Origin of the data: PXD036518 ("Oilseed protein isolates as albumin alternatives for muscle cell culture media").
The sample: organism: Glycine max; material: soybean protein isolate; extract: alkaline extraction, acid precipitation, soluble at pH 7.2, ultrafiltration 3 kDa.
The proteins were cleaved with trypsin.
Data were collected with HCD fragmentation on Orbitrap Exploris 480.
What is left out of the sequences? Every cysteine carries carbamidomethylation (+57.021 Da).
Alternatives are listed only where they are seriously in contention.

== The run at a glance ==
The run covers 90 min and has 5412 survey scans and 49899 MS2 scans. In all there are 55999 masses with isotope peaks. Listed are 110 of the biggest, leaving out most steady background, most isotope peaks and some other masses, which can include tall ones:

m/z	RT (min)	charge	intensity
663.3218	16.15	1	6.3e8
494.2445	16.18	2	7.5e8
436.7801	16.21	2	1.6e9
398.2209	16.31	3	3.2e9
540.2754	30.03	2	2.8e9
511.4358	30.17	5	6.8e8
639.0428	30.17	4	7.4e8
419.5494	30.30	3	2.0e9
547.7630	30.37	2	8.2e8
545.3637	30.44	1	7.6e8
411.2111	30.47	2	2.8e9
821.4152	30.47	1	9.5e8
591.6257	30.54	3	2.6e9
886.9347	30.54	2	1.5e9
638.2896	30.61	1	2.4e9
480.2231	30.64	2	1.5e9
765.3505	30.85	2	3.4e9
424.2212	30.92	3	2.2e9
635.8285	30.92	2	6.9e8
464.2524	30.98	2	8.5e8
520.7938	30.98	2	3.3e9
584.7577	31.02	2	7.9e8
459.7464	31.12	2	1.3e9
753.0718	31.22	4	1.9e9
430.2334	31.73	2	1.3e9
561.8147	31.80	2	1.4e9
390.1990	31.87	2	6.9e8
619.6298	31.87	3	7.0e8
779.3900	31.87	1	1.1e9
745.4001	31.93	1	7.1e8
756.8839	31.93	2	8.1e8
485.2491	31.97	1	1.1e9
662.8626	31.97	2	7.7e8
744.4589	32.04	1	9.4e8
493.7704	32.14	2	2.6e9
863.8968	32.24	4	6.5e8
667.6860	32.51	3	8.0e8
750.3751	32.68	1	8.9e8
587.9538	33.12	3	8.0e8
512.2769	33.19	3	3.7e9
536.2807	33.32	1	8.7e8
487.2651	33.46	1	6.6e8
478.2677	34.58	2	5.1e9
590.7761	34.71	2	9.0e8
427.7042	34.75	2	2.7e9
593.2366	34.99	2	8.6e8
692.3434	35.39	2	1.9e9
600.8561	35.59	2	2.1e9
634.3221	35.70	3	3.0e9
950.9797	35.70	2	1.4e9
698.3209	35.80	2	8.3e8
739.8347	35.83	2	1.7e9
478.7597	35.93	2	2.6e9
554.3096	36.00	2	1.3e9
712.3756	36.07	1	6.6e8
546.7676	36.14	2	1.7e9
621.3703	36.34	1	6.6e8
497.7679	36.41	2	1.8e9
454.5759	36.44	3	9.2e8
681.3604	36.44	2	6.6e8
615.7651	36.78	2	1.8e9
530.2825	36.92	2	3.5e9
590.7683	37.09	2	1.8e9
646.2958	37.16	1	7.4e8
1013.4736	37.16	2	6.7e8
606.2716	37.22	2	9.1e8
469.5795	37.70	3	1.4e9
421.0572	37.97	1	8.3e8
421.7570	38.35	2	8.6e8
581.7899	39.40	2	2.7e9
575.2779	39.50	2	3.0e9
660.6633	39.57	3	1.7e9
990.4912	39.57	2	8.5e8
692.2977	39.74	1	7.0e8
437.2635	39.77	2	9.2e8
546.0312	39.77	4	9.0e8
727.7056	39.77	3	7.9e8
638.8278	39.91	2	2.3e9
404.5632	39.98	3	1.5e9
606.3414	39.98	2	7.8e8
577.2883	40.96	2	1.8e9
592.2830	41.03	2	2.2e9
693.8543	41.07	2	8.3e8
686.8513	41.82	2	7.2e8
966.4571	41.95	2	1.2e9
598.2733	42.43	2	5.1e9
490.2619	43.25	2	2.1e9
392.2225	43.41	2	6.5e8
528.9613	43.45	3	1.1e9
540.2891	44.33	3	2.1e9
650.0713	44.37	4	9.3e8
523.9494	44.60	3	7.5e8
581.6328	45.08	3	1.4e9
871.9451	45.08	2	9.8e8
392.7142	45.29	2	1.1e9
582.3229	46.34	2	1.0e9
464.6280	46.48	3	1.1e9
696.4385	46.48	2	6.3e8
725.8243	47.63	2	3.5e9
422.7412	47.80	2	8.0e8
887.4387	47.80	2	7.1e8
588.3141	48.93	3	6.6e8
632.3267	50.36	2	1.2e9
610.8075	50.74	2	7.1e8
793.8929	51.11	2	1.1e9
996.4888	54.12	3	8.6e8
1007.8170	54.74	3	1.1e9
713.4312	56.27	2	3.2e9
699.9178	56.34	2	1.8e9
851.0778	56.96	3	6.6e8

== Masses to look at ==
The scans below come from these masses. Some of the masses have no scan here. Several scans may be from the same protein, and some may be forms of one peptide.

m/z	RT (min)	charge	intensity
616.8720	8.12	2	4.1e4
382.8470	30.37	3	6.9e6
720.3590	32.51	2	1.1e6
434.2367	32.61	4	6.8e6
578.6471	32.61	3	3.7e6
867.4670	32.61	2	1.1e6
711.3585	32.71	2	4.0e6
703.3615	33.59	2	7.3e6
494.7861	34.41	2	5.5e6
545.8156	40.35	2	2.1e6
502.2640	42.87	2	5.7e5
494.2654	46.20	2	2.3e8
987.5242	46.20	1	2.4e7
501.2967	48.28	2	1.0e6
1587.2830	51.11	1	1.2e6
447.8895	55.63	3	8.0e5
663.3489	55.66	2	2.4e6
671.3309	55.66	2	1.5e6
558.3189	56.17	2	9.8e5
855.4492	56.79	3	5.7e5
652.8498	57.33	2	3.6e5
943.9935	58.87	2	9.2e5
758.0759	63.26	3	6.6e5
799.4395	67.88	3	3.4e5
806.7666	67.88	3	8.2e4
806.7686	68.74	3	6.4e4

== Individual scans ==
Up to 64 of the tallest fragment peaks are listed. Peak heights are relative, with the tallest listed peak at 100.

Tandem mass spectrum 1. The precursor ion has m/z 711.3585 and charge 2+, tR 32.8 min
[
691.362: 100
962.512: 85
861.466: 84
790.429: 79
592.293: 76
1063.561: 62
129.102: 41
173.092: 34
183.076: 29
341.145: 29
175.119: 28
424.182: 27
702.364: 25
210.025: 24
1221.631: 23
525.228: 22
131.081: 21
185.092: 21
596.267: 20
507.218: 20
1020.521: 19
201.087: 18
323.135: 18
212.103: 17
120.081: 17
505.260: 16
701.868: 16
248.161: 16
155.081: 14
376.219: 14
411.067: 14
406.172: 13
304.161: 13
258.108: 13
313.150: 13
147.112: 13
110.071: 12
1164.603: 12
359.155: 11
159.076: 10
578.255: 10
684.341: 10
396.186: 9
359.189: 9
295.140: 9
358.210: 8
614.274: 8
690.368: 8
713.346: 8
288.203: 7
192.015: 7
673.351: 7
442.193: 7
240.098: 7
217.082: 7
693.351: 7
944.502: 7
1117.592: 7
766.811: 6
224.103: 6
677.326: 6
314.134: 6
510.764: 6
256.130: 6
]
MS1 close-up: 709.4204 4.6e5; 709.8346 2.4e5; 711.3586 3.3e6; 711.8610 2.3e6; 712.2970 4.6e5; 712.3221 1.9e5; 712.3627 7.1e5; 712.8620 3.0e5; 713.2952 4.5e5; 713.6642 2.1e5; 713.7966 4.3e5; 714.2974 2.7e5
Assignments: 129.102 y1-H2O, 131.081 int. GT-CO, 147.112 y1, 159.076 int. GT, 173.092 a2, 183.076 b2-H2O, 201.087 b2, 217.082 int. SE, 240.098 b3-H2O, 248.161 y2, 258.108 b3, 341.145 b4-H2O, 358.210 y3-H2O, 359.155 b4, 359.189 y3-NH3, 376.219 y3, 442.193 b5-H2O, 505.260 y4, 592.293 y5, 614.274 b7-H2O, 673.351 y6-H2O, 691.362 y6, 713.346 b8-H2O, 790.429 y7, 861.466 y8, 944.502 y9-H2O, 962.512 y9, 1063.561 y10, 1164.603 y11, 1221.631 y12
Best candidate: EAGTTTAVVSEQTK (0.99)
Source protein: a variant or close relative of Triosephosphate isomerase (Q38IW8)

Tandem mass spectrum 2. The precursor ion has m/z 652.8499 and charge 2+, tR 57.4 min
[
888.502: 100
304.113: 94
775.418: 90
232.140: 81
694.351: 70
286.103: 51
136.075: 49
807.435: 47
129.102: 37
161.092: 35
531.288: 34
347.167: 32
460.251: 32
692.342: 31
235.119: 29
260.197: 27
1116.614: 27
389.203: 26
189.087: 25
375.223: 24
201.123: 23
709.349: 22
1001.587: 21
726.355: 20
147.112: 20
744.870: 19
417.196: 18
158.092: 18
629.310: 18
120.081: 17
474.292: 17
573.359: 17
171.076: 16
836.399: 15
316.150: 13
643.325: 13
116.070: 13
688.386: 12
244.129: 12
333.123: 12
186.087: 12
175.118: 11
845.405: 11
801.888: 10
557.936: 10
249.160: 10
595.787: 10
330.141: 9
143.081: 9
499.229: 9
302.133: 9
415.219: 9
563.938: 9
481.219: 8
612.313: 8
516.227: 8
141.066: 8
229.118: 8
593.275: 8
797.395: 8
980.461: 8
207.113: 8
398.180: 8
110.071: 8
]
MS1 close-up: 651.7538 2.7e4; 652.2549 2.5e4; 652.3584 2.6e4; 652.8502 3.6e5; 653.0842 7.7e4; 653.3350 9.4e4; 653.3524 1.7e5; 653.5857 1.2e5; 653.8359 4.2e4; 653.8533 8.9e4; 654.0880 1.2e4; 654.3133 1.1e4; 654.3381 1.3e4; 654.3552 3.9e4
Assignments: 129.102 y1-H2O, 147.112 y1, 161.092 a2, 171.076 b2-H2O, 189.087 b2, 260.197 y2, 286.103 b3-H2O, 302.133 int. SDV, 304.113 b3, 316.150 int. SN(+0.98)I, 375.223 y3, 389.203 a4, 415.219 int. LSDV, 417.196 b4, 474.292 y4, 573.359 y5, 688.386 y6, 775.418 y7, 888.502 y8, 1001.587 y9, 1116.614 y10
Best candidate: TSN(+0.98)ILSDVVDLK (0.99)
Source protein: Lectin (LE1, P05046)

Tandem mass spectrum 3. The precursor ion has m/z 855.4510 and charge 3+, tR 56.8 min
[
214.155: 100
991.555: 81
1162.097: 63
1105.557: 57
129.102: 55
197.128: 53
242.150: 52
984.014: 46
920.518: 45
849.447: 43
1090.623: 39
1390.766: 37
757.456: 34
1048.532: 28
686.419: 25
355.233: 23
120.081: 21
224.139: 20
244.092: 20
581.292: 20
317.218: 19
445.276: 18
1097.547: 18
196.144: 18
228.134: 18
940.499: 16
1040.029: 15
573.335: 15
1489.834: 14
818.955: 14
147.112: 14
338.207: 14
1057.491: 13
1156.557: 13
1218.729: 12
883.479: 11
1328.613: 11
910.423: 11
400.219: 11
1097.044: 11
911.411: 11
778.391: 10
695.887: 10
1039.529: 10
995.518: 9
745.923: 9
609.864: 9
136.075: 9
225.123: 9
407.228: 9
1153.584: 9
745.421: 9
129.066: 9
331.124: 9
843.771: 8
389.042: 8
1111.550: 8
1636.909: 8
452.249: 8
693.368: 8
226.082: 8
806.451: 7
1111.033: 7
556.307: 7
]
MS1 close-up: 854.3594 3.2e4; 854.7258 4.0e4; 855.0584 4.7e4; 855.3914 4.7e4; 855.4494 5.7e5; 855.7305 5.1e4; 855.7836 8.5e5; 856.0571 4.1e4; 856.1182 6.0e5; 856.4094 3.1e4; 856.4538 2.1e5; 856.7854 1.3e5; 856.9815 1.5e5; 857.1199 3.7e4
Assignments: 120.081 Imm-F, 129.102 y1-H2O, 136.075 Imm-Y, 147.112 y1, 214.155 a2, 224.139 b2-H2O, 225.123 b2-NH3, 226.082 int. NE-H2O, 228.134 int. LN, 242.150 b2, 244.092 int. NE, 317.218 y3, 331.124 int. NES, 338.207 b3-NH3, 355.233 b3, 400.219 int. VGDK, 445.276 y4, 452.249 b4-NH3, 556.307 y5-NH3, 573.335 y5, 581.292 b5-NH3, 609.864 y11++, 686.419 y6, 695.887 y13++, 745.421 y14++, 745.923 y14++ isotope, 757.456 y7, 778.391 b14-H2O++, 818.955 y15++, 849.447 prec-H2O+++, 883.479 y16++, 910.423 b8-H2O, 911.411 b8-NH3, 920.518 y8, 940.499 y17++, 984.014 y18++, 991.555 y9, 1039.529 y19-H2O++, 1040.029 y19-NH3++, 1048.532 y19++, 1057.491 b9-H2O, 1090.623 y10, 1097.044 y20-NH3++, 1097.547 y20-NH3++ isotope, 1105.557 y20++, 1153.584 y21-NH3++, 1156.557 b10-H2O, 1162.097 y21++, 1218.729 y11, 1328.613 b12-H2O, 1390.766 y13, 1489.834 y14, 1636.909 y15
Best candidate: QLLNESNEFVGDKVAYALQQGLK (0.99)
Source protein: Triosephosphate isomerase (Q38IW8)

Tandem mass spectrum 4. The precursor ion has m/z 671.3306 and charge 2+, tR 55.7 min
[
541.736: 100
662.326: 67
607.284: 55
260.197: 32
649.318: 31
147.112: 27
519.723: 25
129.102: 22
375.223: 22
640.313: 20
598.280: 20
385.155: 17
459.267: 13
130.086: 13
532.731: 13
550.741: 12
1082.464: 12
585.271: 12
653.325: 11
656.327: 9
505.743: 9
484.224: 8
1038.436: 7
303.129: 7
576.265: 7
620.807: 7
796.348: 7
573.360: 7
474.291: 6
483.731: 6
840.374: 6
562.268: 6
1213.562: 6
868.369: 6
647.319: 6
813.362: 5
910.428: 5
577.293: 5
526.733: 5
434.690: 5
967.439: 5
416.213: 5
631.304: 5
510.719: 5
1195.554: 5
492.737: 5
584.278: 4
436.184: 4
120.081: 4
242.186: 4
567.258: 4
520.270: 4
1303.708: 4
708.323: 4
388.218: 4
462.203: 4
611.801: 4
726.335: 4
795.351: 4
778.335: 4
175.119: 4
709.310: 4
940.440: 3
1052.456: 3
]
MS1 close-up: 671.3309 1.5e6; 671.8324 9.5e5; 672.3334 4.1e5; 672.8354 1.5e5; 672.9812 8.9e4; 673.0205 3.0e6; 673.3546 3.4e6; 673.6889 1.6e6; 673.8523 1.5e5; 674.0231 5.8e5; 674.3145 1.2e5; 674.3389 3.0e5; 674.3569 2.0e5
Against scan 2, the neutral mass is about 36.96 Da heavier. The peaks in common include that scan's y1, y2, y3, y4 and y5.
Assignments: 129.102 y1-H2O, 130.086 y1-NH3, 147.112 y1, 242.186 y2-H2O, 260.197 y2, 303.129 b3, 375.223 y3, 388.218 a4, 416.213 b4, 474.291 y4, 520.270 y9++, 573.360 y5, 577.293 y10++, 611.801 y11-H2O++, 620.807 y11++, 662.326 prec-H2O++, 708.323 y6-H2O, 709.310 y6-NH3, 726.335 y6, 795.351 y7-H2O, 813.362 y7, 840.374 a8, 868.369 b8, 967.439 b9, 1082.464 b10, 1195.554 b11
Best candidate: TSNILSDVVDLK and a calcium ion in place of two protons (+37.947 Da), position not fixed by the fragments (0.90)
Source protein: Lectin (LE1, P05046)

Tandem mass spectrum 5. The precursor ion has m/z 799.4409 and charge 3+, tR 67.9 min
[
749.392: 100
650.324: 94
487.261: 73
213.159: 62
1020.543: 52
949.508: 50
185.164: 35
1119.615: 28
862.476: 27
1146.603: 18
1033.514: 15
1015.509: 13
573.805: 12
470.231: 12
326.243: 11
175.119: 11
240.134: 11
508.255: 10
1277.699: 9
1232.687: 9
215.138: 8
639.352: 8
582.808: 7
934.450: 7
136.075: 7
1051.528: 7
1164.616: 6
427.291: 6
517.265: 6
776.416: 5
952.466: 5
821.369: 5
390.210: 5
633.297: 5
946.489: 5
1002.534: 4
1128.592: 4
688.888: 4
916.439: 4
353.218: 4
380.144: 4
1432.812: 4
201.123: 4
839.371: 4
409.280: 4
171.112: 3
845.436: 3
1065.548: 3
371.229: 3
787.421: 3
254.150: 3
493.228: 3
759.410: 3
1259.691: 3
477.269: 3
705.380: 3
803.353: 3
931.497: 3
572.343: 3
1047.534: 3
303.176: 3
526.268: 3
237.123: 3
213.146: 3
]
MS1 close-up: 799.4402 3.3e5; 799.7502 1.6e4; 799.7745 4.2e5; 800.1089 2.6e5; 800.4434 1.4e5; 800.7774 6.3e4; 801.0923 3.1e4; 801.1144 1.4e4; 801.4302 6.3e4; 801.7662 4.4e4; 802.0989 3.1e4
Assignments: 136.075 Imm-Y, 171.112 int. VA, 175.119 y1, 185.164 a2, 201.123 int. SL, 213.159 b2, 215.138 int. IT, 303.176 y2, 326.243 b3, 371.229 int. LVAS, 380.144 int. TYD, 390.210 y3, 409.280 b4-H2O, 427.291 b4, 470.231 y4-NH3, 487.261 y4, 493.228 int. ITYD, 572.343 b5-H2O, 633.297 y5-NH3, 650.324 y5, 705.380 b6, 749.392 y6, 776.416 b7, 845.436 b8-H2O, 862.476 y7, 931.497 y8-H2O, 946.489 b9-H2O, 949.508 y8, 1002.534 y9-H2O, 1020.543 y9, 1033.514 b10-H2O, 1051.528 b10, 1119.615 y10, 1146.603 b11-H2O, 1164.616 b11, 1232.687 y11, 1259.691 b12-H2O, 1277.699 b12, 1432.812 y13
Best candidate: VLITYDASTSLLVASLVYPSQR (0.99)
Source protein: Lectin (LE1, P05046)

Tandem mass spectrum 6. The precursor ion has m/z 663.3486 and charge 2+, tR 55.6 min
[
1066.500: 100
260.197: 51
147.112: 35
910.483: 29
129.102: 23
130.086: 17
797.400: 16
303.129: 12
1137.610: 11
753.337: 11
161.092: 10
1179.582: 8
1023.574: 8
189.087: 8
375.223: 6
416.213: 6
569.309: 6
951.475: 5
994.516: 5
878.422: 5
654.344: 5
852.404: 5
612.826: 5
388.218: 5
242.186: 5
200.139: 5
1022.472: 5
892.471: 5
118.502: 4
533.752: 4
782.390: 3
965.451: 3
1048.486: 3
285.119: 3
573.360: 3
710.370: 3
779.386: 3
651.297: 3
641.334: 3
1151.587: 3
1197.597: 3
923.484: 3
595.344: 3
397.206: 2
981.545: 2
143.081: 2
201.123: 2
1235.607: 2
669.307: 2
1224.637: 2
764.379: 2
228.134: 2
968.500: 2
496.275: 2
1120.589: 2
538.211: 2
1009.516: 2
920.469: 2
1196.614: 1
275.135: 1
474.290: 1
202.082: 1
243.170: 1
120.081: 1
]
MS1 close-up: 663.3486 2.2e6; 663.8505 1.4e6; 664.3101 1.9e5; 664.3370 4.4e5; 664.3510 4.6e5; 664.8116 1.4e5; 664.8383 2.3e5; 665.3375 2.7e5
Against scan 4, this peptide measures about 15.96 Da lighter. The peaks in common include scan 4's b3, b4, y1, y2, y3, y4 and y5. Shifted by that mass: scan 4's b8 to 852.404, b9 to 951.475, b10 to 1066.500, b11 to 1179.582, y6 to 710.370.
Assignments: 129.102 y1-H2O, 130.086 y1-NH3, 147.112 y1, 161.092 a2, 189.087 b2, 200.139 int. NI-CO, 201.123 int. LS, 202.082 int. SN, 228.134 int. NI, 242.186 y2-H2O, 243.170 y2-NH3, 260.197 y2, 275.135 a3, 285.119 b3-H2O, 303.129 b3, 375.223 y3, 388.218 a4, 416.213 b4, 474.290 y4, 569.309 y10++, 573.360 y5, 612.826 y11++, 654.344 prec-H2O++, 710.370 y6, 753.337 b7, 779.386 y7-H2O, 797.400 y7, 852.404 b8, 892.471 y8-H2O, 910.483 y8, 923.484 a9, 951.475 b9, 1023.574 y9, 1048.486 b10-H2O, 1066.500 b10, 1120.589 y10-NH3, 1137.610 y10, 1151.587 a11, 1179.582 b11, 1224.637 y11
Best candidate: TSNILSDVVDLK plus a sodium ion in place of a proton (+21.982 Da), site not determined (0.90)
Source protein: Lectin (LE1, P05046)

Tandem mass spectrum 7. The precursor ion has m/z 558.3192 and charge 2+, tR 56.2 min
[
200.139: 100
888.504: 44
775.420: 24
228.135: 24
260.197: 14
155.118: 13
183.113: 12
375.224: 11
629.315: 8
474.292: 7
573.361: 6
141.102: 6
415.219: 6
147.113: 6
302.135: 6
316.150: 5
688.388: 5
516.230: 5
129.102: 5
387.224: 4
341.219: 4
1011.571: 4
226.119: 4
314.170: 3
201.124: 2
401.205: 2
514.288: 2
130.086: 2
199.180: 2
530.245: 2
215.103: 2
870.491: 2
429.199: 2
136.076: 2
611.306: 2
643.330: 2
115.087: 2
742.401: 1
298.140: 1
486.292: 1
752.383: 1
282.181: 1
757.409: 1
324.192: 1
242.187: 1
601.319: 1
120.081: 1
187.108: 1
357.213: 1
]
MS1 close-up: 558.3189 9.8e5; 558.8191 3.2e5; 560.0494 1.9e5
Relative to scan 2, this peptide measures about 189.06 Da lighter. The peaks in common include scan 2's y1, y2, y3, y4, y5, y6, y7 and y8. Moved by the same mass: scan 2's b4 to 228.135 (b2 here).
Assignments: 129.102 y1-H2O, 130.086 y1-NH3, 147.113 y1, 183.113 int. LS-H2O, 187.108 int. DV-CO, 200.139 a2, 201.124 int. LS, 215.103 int. DV, 228.135 b2, 242.187 y2-H2O, 260.197 y2, 298.140 int. LSD-H2O, 302.135 int. SDV, 314.170 int. DVV, 316.150 int. LSD, 324.192 b3-NH3, 341.219 b3, 357.213 y3-H2O, 375.224 y3, 401.205 int. SDVV, 415.219 int. LSDV, 429.199 int. DVVD, 474.292 y4, 573.361 y5, 688.388 y6, 757.409 y7-H2O, 775.420 y7, 870.491 y8-H2O, 888.504 y8
Best candidate: NILSDVVDLK (0.99)
Source protein: Lectin (LE1, P05046)

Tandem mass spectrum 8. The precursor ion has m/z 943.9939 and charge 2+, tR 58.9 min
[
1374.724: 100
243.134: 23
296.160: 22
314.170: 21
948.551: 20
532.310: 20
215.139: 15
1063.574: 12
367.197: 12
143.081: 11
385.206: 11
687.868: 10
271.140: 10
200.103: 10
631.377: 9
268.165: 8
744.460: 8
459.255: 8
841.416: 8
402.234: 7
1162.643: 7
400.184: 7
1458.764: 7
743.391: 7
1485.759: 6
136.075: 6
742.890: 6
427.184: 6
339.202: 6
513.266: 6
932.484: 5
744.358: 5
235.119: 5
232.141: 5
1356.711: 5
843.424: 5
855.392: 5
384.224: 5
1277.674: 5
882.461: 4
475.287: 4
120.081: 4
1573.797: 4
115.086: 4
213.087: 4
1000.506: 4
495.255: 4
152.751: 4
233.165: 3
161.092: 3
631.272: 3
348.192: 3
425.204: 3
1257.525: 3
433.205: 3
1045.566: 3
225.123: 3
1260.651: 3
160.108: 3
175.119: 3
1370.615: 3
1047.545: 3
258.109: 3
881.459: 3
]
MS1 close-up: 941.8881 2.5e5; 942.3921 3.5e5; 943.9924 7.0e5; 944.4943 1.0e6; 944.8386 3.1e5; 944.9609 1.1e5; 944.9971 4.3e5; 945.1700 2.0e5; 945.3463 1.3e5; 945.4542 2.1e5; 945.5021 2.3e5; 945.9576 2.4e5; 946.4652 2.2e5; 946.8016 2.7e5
Assignments: 115.086 int. AA-CO, 120.081 Imm-F, 143.081 int. AA, 200.103 int. AQ, 213.087 int. PD, 215.139 a2, 225.123 b2-H2O, 243.134 b2, 271.140 int. AAQ, 296.160 b3-H2O, 314.170 b3, 367.197 b4-H2O, 384.224 int. LAAQ, 385.206 b4, 427.184 int. PDVD, 433.205 int. DGFL, 475.287 y5, 495.255 b5-H2O, 513.266 b5, 532.310 y6, 631.272 int. PDVDGF, 631.377 y7, 687.868 y14++, 742.890 y15-H2O++, 743.391 y15-H2O++ isotope, 744.460 y8, 948.551 y10, 1045.566 y11-H2O, 1063.574 y11, 1162.643 y12, 1260.651 y13-NH3, 1277.674 y13, 1356.711 y14-H2O, 1374.724 y14, 1485.759 y15-NH3
Best candidate: ELAAQPDVDGFLVGGASLK (0.99)
Source protein: Triosephosphate isomerase (Q38IW8)

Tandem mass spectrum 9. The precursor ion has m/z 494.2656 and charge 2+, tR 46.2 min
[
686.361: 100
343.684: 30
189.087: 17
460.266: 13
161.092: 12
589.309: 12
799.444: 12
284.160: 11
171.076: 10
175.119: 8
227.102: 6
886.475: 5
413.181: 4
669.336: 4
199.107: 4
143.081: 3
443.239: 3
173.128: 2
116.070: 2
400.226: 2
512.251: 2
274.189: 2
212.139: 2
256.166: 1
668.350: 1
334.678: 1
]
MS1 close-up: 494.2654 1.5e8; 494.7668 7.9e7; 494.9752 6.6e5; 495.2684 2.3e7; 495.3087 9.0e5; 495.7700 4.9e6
Assignments: 161.092 a2, 171.076 b2-H2O, 175.119 y1, 189.087 b2, 199.107 int. PE-CO, 227.102 int. PE, 274.189 y2, 284.160 b3-H2O, 334.678 y5-H2O++, 343.684 y5++, 400.226 y6++, 413.181 int. PEW, 443.239 y3-NH3, 460.266 y3, 512.251 int. PEWV, 589.309 y4, 668.350 y5-H2O, 669.336 y5-NH3, 686.361 y5, 799.444 y6, 886.475 y7
Best candidate: TSLPEWVR (0.99)
Source protein: Lectin (LE1, P05046)

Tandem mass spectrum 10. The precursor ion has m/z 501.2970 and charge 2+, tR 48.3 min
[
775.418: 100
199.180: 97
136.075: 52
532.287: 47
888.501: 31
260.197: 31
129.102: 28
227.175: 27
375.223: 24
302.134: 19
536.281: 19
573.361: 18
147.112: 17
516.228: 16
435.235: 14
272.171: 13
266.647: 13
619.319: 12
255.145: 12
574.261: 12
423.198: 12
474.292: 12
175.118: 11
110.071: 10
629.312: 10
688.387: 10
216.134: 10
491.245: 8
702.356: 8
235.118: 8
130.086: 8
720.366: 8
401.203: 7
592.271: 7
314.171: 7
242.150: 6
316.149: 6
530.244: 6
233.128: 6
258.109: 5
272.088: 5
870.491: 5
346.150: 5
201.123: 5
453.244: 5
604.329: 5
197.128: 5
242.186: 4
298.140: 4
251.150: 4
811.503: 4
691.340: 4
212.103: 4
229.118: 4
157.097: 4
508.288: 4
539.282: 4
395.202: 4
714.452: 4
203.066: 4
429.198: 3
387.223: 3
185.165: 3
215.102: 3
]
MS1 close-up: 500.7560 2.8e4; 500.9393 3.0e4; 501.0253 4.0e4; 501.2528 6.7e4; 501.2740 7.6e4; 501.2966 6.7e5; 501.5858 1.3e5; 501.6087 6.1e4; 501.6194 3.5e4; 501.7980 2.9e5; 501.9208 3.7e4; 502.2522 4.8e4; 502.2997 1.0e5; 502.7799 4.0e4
Against scan 7, the neutral mass is about 114.04 Da lighter. Shared peaks include scan 7's y1, y2, y3, y4, y5, y6, y7 and y8. Moved by the same mass: that scan's b3 to 227.175 (b2 here).
Assignments: 129.102 y1-H2O, 130.086 y1-NH3, 147.112 y1, 199.180 a2, 201.123 int. LS, 203.066 int. SD, 215.102 int. DV, 227.175 b2, 229.118 int. DL, 242.186 y2-H2O, 260.197 y2, 298.140 int. LSD-H2O, 302.134 int. SDV, 314.171 int. DVV, 316.149 int. LSD, 375.223 y3, 401.203 int. SDVV, 429.198 int. DVVD, 474.292 y4, 573.361 y5, 688.387 y6, 775.418 y7, 870.491 y8-H2O, 888.501 y8
Best candidate: ILSDVVDLK (0.99)
Source protein: Lectin (LE1, P05046)

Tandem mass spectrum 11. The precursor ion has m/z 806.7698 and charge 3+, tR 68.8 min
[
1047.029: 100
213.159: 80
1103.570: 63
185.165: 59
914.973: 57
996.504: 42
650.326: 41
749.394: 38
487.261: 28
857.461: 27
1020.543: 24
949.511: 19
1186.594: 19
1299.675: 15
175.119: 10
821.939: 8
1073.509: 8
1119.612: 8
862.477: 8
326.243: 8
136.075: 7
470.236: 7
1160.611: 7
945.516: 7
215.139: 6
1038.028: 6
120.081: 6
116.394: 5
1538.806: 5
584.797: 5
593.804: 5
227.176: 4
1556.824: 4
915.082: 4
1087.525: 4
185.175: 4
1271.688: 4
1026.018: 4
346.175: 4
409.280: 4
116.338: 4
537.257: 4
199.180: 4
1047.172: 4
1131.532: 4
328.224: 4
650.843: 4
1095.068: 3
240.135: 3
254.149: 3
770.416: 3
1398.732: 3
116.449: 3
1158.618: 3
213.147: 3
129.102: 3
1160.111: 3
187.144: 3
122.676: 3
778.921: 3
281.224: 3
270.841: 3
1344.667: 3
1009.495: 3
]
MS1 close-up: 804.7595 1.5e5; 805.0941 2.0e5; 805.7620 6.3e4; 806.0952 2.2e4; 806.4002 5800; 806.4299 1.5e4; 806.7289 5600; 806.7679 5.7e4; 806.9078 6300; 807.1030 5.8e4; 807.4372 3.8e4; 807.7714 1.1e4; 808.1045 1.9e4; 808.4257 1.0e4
Assignments: -
Best candidate: not identified

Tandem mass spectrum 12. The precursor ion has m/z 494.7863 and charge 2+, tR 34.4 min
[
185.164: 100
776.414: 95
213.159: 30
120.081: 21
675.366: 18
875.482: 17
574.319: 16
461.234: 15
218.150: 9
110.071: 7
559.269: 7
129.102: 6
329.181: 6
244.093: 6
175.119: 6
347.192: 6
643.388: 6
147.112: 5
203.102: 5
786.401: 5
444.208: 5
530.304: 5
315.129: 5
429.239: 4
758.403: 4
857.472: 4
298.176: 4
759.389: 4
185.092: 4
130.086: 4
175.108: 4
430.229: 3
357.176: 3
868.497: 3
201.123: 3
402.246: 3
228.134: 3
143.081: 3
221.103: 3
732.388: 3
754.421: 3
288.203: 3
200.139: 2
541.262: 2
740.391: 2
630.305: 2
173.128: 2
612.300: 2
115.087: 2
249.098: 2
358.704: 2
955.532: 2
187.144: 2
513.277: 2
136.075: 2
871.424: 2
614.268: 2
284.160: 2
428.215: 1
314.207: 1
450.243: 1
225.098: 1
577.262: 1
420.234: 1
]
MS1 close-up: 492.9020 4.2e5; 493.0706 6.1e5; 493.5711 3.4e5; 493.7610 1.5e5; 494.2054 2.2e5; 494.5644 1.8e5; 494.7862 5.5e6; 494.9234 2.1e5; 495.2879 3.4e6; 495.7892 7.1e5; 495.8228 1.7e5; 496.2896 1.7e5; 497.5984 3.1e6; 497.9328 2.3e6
Assignments: 129.102 y1-H2O, 130.086 y1-NH3, 147.112 y1, 175.108 int. TT-CO, 185.092 int. TT-H2O, 185.164 a2, 200.139 y2-H2O, 201.123 y2-NH3, 203.102 int. TT, 213.159 b2, 218.150 y2, 228.134 int. LN, 244.093 int. NE, 314.207 b3, 315.129 int. NEA, 329.181 y3-H2O, 347.192 y3, 357.176 int. LNE, 428.215 int. LNEA, 429.239 y8-H2O++, 430.229 int. TTLN, 444.208 y4-NH3, 461.234 y4, 574.319 y5, 675.366 y6, 758.403 y7-H2O, 759.389 y7-NH3, 776.414 y7, 857.472 y8-H2O, 875.482 y8
Best candidate: IVTTLNEAK (0.99)
Source protein: Triosephosphate isomerase (Q38IW8)

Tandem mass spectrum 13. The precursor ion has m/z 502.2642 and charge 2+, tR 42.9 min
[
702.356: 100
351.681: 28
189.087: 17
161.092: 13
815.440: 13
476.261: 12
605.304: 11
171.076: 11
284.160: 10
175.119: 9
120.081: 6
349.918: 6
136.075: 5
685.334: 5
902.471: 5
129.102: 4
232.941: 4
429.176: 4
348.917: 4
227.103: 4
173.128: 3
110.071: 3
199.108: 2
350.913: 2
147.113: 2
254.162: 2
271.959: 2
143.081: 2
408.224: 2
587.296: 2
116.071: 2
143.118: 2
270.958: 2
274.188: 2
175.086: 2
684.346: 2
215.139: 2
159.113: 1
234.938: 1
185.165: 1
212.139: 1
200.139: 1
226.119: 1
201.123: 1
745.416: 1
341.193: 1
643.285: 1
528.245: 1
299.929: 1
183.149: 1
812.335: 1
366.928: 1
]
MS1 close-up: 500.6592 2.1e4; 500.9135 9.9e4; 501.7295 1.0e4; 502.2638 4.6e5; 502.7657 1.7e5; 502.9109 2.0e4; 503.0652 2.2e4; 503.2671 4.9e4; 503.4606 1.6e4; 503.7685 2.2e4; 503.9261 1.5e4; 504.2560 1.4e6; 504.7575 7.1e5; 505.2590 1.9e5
Relative to scan 9, the neutral mass is about 16.00 Da heavier. Recurring here: that scan's b2, y1 and y2. Shifted by that mass, divided by the ion's charge: that scan's y3 to 476.261, y4 to 605.304, y5 to 702.356, y5++ to 351.681, y6 to 815.440.
Assignments: 161.092 a2, 171.076 b2-H2O, 173.128 int. SL-CO, 175.119 y1, 189.087 b2, 199.108 int. PE-CO, 201.123 int. SL, 227.103 int. PE, 274.188 y2, 284.160 b3-H2O, 351.681 y5++, 408.224 y6++, 429.176 int. PEW(+15.99), 476.261 y3, 528.245 int. PEW(+15.99)V, 587.296 y4-H2O, 605.304 y4, 684.346 y5-H2O, 685.334 y5-NH3, 702.356 y5, 815.440 y6, 902.471 y7
Best candidate: TSLPEW(+15.99)VR (0.90)
Source protein: Lectin (LE1, P05046)

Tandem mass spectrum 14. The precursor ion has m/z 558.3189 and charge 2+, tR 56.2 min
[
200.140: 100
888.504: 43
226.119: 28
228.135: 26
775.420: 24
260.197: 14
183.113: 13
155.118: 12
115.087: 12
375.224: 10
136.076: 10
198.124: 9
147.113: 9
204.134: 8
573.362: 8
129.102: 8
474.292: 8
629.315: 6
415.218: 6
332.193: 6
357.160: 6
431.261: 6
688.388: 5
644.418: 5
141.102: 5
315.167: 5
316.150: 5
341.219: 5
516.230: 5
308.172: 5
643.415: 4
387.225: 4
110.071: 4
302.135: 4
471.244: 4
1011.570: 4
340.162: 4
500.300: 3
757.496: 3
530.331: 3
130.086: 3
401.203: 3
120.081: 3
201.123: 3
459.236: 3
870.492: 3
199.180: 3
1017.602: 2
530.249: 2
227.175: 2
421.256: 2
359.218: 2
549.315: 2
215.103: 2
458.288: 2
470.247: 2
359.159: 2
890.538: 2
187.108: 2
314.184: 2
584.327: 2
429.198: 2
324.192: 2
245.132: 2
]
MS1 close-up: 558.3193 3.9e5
The same precursor as scan 7 and at about the same time. Shared peaks include that scan's y1, y2, y3, y4, y5, y6, y7 and y8.
Assignments: 129.102 y1-H2O, 130.086 y1-NH3, 147.113 y1, 183.113 int. LS-H2O, 187.108 int. DV-CO, 199.180 int. IL-CO, 200.140 a2, 201.123 int. LS, 215.103 int. DV, 227.175 int. IL, 228.135 b2, 260.197 y2, 302.135 int. SDV, 316.150 int. LSD, 324.192 b3-NH3, 341.219 b3, 375.224 y3, 401.203 int. SDVV, 415.218 int. LSDV, 429.198 int. DVVD, 474.292 y4, 549.315 prec-H2O++, 573.362 y5, 688.388 y6, 775.420 y7, 870.492 y8-H2O, 888.504 y8
Best candidate: NILSDVVDLK (0.99)
Source protein: Lectin (LE1, P05046)

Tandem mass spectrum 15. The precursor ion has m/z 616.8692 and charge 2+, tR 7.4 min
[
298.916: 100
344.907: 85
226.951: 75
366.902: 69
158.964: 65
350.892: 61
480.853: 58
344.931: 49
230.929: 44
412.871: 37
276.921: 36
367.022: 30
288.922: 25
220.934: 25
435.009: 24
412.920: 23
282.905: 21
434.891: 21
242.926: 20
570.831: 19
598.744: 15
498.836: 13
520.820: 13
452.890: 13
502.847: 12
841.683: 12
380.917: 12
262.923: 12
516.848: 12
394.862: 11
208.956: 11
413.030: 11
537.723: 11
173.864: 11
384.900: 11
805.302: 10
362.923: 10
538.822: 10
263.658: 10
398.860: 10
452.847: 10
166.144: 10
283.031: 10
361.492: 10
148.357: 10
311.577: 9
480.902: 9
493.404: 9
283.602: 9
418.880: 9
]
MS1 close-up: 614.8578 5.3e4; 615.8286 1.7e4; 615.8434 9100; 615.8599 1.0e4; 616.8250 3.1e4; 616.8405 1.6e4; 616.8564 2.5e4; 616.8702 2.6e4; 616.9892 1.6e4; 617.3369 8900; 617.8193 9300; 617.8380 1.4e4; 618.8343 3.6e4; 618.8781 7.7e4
Assignments: -
Best candidate: no reliable match

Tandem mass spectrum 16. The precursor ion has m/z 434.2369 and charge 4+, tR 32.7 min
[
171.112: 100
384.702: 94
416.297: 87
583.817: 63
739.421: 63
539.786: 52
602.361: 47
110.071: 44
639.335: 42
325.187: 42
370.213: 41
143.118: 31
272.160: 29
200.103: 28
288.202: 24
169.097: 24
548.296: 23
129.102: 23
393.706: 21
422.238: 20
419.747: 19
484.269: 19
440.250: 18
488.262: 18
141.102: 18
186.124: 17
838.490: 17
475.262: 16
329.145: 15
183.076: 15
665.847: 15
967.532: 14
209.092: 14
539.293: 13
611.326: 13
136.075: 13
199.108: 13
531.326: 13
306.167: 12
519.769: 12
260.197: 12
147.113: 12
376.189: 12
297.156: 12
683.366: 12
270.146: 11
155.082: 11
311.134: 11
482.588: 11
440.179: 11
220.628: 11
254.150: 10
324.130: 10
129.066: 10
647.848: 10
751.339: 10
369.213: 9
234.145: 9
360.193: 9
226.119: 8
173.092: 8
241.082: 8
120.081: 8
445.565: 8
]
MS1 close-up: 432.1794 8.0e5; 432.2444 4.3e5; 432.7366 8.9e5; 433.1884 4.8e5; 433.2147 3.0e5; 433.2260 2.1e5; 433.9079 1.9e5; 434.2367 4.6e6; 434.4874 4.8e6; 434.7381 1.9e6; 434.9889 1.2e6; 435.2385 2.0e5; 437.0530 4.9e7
Assignments: 110.071 Imm-H, 129.102 y1-H2O, 141.102 int. PA-CO, 143.118 a2, 147.113 y1, 155.082 int. AT-H2O, 169.097 int. PA, 171.112 b2, 173.092 int. AT, 199.108 int. TP, 200.103 int. AQ, 254.150 b3-H2O, 270.146 int. ATP, 272.160 b3, 297.156 int. PAQ, 311.134 int. AQE-H2O, 324.130 int. HAD, 329.145 int. AQE, 369.213 b4, 370.213 y6++, 416.297 y3, 419.747 y7++, 422.238 b5-H2O, 440.250 b5, 475.262 y8-H2O++, 484.269 y8++, 488.262 y13+++, 531.326 y4, 539.293 y9-H2O++, 539.786 y9-NH3++, 548.296 y9++, 583.817 y10++, 602.361 y5, 647.848 y11++, 683.366 y12++, 739.421 y6, 838.490 y7, 967.532 y8
Best candidate: VATPAQAQEVHADLRK (0.99)
Source protein: Triosephosphate isomerase (Q38IW8)

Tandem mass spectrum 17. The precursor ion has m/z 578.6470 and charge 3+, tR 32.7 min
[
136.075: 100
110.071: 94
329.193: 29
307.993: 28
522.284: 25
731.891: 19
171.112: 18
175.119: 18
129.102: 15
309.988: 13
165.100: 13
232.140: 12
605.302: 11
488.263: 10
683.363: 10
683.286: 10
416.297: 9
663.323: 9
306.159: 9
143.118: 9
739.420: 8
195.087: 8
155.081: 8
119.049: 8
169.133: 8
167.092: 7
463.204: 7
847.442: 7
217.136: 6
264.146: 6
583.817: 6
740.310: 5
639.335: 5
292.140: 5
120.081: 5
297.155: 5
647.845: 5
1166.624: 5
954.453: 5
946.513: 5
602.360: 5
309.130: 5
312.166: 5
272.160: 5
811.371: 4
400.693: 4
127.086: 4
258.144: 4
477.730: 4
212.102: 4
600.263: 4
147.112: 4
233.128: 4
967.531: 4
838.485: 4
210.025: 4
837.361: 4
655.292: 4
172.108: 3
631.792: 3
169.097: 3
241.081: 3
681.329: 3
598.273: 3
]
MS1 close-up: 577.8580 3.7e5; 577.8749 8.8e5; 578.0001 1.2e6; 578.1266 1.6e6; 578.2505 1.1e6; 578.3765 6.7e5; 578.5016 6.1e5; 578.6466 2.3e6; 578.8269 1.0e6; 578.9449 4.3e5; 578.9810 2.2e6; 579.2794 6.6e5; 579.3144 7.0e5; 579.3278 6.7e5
Same neutral mass as scan 16, at another charge and at about the same time. Recurring here: that scan's y5, y6, y7, y8, y10++, y11++, y12++ and y13+++.
Assignments: 110.071 Imm-H, 129.102 y1-H2O, 143.118 a2, 147.112 y1, 171.112 b2, 272.160 b3, 297.155 int. PAQ, 416.297 y3, 488.263 y13+++, 583.817 y10++, 602.360 y5, 647.845 y11++, 683.363 y12++, 731.891 y13++, 739.420 y6, 838.485 y7, 967.531 y8, 1166.624 y10
Best candidate: VATPAQAQEVHADLRK (0.99)
Source protein: Triosephosphate isomerase (Q38IW8)

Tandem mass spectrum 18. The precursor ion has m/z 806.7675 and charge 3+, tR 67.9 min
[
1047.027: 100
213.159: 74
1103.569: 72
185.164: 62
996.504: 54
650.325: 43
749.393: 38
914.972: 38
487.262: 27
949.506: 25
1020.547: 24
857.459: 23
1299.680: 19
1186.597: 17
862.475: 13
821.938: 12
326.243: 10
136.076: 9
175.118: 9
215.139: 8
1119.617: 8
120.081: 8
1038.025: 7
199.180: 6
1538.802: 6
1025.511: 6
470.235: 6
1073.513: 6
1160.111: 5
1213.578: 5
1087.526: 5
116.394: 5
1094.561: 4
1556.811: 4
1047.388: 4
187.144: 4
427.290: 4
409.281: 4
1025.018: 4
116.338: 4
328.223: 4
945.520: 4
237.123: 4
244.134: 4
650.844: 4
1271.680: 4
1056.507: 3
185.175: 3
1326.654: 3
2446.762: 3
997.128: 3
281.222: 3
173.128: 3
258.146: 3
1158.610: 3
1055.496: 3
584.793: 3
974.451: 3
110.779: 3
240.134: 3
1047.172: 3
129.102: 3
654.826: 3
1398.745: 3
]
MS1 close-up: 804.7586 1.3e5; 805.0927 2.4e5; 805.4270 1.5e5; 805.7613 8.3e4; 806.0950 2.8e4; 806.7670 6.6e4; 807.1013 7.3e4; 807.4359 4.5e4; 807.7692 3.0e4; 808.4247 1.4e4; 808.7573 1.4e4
Assignments: -
Best candidate: not identified

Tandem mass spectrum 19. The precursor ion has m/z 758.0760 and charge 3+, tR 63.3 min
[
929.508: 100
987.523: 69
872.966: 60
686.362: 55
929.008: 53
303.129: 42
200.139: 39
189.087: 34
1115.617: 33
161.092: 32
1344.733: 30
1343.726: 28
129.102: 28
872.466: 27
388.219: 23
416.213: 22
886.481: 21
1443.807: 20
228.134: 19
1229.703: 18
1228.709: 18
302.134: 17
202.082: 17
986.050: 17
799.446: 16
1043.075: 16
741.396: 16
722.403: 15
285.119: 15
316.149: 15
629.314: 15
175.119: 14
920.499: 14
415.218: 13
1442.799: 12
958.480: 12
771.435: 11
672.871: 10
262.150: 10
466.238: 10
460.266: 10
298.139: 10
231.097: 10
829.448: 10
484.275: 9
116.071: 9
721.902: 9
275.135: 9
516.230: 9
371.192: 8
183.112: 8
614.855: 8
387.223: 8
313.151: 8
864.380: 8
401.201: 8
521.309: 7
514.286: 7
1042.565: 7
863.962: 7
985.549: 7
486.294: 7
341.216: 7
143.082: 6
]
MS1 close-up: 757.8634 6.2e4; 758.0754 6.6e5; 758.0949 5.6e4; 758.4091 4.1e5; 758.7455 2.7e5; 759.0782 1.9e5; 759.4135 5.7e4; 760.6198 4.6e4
Relative to scan 9, this peptide measures about 1284.69 Da heavier. Recurring here: scan 9's b2, y1, y3, y5, y6 and y7. Moved by the same mass, divided by the ion's charge: scan 9's y6++ to 1042.565 (y18++ here).
Assignments: 161.092 a2, 175.119 y1, 189.087 b2, 200.139 int. NI-CO, 202.082 int. SN, 228.134 int. NI, 275.135 a3, 285.119 b3-H2O, 298.139 int. LSD-H2O, 302.134 int. SDV, 303.129 b3, 316.149 int. LSD, 341.216 int. NIL, 388.219 a4, 401.201 int. SDVV, 415.218 int. LSDV, 416.213 b4, 460.266 y3, 614.855 y10++, 686.362 y5, 721.902 y12++, 722.403 y12++ isotope, 771.435 y13++, 799.446 y6, 872.466 y15++, 886.481 y7, 920.499 y16-NH3++, 929.008 y16++, 929.508 y16++ isotope, 985.549 y17++, 987.523 y8, 1042.565 y18++, 1043.075 y18++ isotope, 1115.617 y9, 1228.709 y10, 1229.703 y10 isotope, 1343.726 y11, 1344.733 y11 isotope, 1442.799 y12, 1443.807 y12 isotope
Best candidate: TSNILSDVVDLKTSLPEWVR (0.99)
Source protein: Lectin (LE1, P05046)

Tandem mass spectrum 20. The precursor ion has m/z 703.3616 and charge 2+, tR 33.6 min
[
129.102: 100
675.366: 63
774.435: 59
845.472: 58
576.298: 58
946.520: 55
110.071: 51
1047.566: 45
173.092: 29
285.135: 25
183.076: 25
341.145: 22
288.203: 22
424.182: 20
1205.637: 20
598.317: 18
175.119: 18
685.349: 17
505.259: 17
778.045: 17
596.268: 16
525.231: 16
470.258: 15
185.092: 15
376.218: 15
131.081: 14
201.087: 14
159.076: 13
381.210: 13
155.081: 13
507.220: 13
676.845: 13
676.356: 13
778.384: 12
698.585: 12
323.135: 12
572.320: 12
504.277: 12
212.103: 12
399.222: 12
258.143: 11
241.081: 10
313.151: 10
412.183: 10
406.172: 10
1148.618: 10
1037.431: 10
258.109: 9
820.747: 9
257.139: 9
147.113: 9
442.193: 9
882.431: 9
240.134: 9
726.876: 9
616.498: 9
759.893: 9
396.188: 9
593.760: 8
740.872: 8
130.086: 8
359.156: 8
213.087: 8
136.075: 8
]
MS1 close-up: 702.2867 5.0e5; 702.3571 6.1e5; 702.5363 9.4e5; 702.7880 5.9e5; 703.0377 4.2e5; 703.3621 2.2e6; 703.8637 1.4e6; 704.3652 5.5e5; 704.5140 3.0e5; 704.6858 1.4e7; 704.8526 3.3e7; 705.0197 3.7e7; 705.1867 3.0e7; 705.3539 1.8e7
Assignments: 129.102 y1-H2O, 130.086 y1-NH3, 131.081 int. GT-CO, 147.113 y1, 159.076 int. GT, 173.092 a2, 183.076 b2-H2O, 201.087 b2, 258.109 b3, 341.145 b4-H2O, 359.156 b4, 376.218 y3, 399.222 int. VVAE, 442.193 b5-H2O, 505.259 y4, 576.298 y5, 675.366 y6, 774.435 y7, 845.472 y8, 946.520 y9, 1047.566 y10, 1148.618 y11, 1205.637 y12
Best candidate: EAGTTTAVVAEQTK (0.99)
Source protein: Triosephosphate isomerase (Q38IW8)

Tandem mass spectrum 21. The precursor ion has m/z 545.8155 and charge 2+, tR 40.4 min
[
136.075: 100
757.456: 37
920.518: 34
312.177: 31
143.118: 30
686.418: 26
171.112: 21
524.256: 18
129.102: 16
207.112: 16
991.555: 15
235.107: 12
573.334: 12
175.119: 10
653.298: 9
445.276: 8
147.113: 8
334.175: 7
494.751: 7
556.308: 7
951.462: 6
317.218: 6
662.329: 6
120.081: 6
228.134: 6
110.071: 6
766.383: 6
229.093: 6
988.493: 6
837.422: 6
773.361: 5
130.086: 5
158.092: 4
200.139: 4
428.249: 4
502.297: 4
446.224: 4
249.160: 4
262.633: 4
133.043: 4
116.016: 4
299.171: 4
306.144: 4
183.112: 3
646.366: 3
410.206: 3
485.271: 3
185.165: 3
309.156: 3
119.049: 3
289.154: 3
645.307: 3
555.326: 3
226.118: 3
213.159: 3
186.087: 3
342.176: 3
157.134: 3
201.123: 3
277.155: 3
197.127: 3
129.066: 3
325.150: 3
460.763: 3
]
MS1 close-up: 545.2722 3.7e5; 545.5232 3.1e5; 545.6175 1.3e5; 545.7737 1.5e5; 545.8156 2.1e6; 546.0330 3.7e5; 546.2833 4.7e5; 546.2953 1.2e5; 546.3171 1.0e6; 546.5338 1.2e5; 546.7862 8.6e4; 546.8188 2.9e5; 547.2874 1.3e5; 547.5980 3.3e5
Against scan 3, the neutral mass is about 1473.71 Da lighter. Recurring here: that scan's y1, y3, y4, y5, y6, y7, y8 and y9.
Assignments: 129.102 y1-H2O, 130.086 y1-NH3, 136.075 Imm-Y, 143.118 a2, 147.113 y1, 158.092 int. QG-CO, 171.112 b2, 186.087 int. QG, 207.112 int. AY-CO, 235.107 int. AY, 299.171 int. QGL, 306.144 int. AYA, 317.218 y3, 334.175 b3, 428.249 y4-NH3, 445.276 y4, 460.763 y8++, 556.308 y5-NH3, 573.334 y5, 686.418 y6, 757.456 y7, 920.518 y8, 991.555 y9
Best candidate: VAYALQQGLK (0.99)
Source protein: Triosephosphate isomerase (Q38IW8)

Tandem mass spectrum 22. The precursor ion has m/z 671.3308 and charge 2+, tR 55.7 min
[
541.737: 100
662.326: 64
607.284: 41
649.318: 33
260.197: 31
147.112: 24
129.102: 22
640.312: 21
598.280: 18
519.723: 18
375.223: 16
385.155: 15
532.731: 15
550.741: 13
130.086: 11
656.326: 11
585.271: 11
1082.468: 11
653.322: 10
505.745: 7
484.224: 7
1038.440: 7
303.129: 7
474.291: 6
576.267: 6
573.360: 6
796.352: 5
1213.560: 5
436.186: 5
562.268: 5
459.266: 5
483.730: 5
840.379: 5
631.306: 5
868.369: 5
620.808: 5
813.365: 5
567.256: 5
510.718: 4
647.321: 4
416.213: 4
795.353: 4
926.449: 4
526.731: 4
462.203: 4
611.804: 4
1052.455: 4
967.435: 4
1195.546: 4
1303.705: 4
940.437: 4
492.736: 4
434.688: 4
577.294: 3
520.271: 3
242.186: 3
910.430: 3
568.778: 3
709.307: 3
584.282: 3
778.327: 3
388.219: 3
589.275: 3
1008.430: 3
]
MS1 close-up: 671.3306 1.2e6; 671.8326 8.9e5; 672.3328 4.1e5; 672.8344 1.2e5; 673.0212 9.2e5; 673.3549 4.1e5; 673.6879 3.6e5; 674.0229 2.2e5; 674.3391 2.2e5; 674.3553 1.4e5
Same precursor as scan 4 and at about the same time. Recurring here: that scan's y2, y3, y4, y5, y7, y9++, y10++ and y11++.
Assignments: 129.102 y1-H2O, 130.086 y1-NH3, 147.112 y1, 242.186 y2-H2O, 260.197 y2, 303.129 b3, 375.223 y3, 388.219 a4, 416.213 b4, 474.291 y4, 520.271 y9++, 568.778 y10-NH3++, 573.360 y5, 577.294 y10++, 611.804 y11-H2O++, 620.808 y11++, 662.326 prec-H2O++, 709.307 y6-NH3, 795.353 y7-H2O, 813.365 y7, 840.379 a8, 868.369 b8, 926.449 y8, 967.435 b9, 1082.468 b10, 1195.546 b11
Best candidate: TSNILSDVVDLK plus a calcium ion in place of two protons (+37.947 Da), site not determined (0.90)
Source protein: Lectin (LE1, P05046)

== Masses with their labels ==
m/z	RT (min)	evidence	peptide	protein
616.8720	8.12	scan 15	unassigned	-
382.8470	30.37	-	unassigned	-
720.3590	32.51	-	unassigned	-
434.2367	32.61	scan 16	VATPAQAQEVHADLRK	Triosephosphate isomerase (Q38IW8)
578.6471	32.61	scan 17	VATPAQAQEVHADLRK	Triosephosphate isomerase (Q38IW8)
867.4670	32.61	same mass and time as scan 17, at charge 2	VATPAQAQEVHADLRK	Triosephosphate isomerase (Q38IW8)
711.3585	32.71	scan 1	EAGTTTAVVSEQTK	a variant or close relative of Triosephosphate isomerase (Q38IW8)
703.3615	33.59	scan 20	EAGTTTAVVAEQTK	Triosephosphate isomerase (Q38IW8)
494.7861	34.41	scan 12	IVTTLNEAK	Triosephosphate isomerase (Q38IW8)
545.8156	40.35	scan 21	VAYALQQGLK	Triosephosphate isomerase (Q38IW8)
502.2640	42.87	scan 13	TSLPEW(+15.99)VR	LE1
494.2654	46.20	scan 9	TSLPEWVR	LE1
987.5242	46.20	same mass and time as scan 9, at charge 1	TSLPEWVR	LE1
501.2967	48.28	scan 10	ILSDVVDLK	LE1
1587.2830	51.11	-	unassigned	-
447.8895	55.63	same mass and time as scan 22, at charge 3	TSNILSDVVDLK and a calcium ion in place of two protons (+37.947 Da), position not fixed by the fragments	LE1
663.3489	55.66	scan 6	TSNILSDVVDLK, carrying a sodium ion in place of a proton (+21.982 Da) at an undetermined site	LE1
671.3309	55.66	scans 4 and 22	TSNILSDVVDLK with a calcium ion in place of two protons (+37.947 Da) (unlocalised)	LE1
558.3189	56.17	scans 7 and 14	NILSDVVDLK	LE1
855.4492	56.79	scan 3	QLLNESNEFVGDKVAYALQQGLK	Triosephosphate isomerase (Q38IW8)
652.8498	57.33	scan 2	TSN(+0.98)ILSDVVDLK	LE1
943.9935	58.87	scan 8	ELAAQPDVDGFLVGGASLK	Triosephosphate isomerase (Q38IW8)
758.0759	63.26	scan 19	TSNILSDVVDLKTSLPEWVR	LE1
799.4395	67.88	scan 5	VLITYDASTSLLVASLVYPSQR	LE1
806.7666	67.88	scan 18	unassigned	-
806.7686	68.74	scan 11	unassigned	-

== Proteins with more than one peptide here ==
- Scans 1, 3, 8, 12, 16, 17, 20 and 21: 7 peptides of Triosephosphate isomerase (Q38IW8) or of its close relatives.
- Scans 2, 4, 5, 6, 7, 9, 10, 13, 14, 19 and 22: 6 peptides of Lectin (LE1, P05046). These scans cover residues 196-237 of its 285 residues.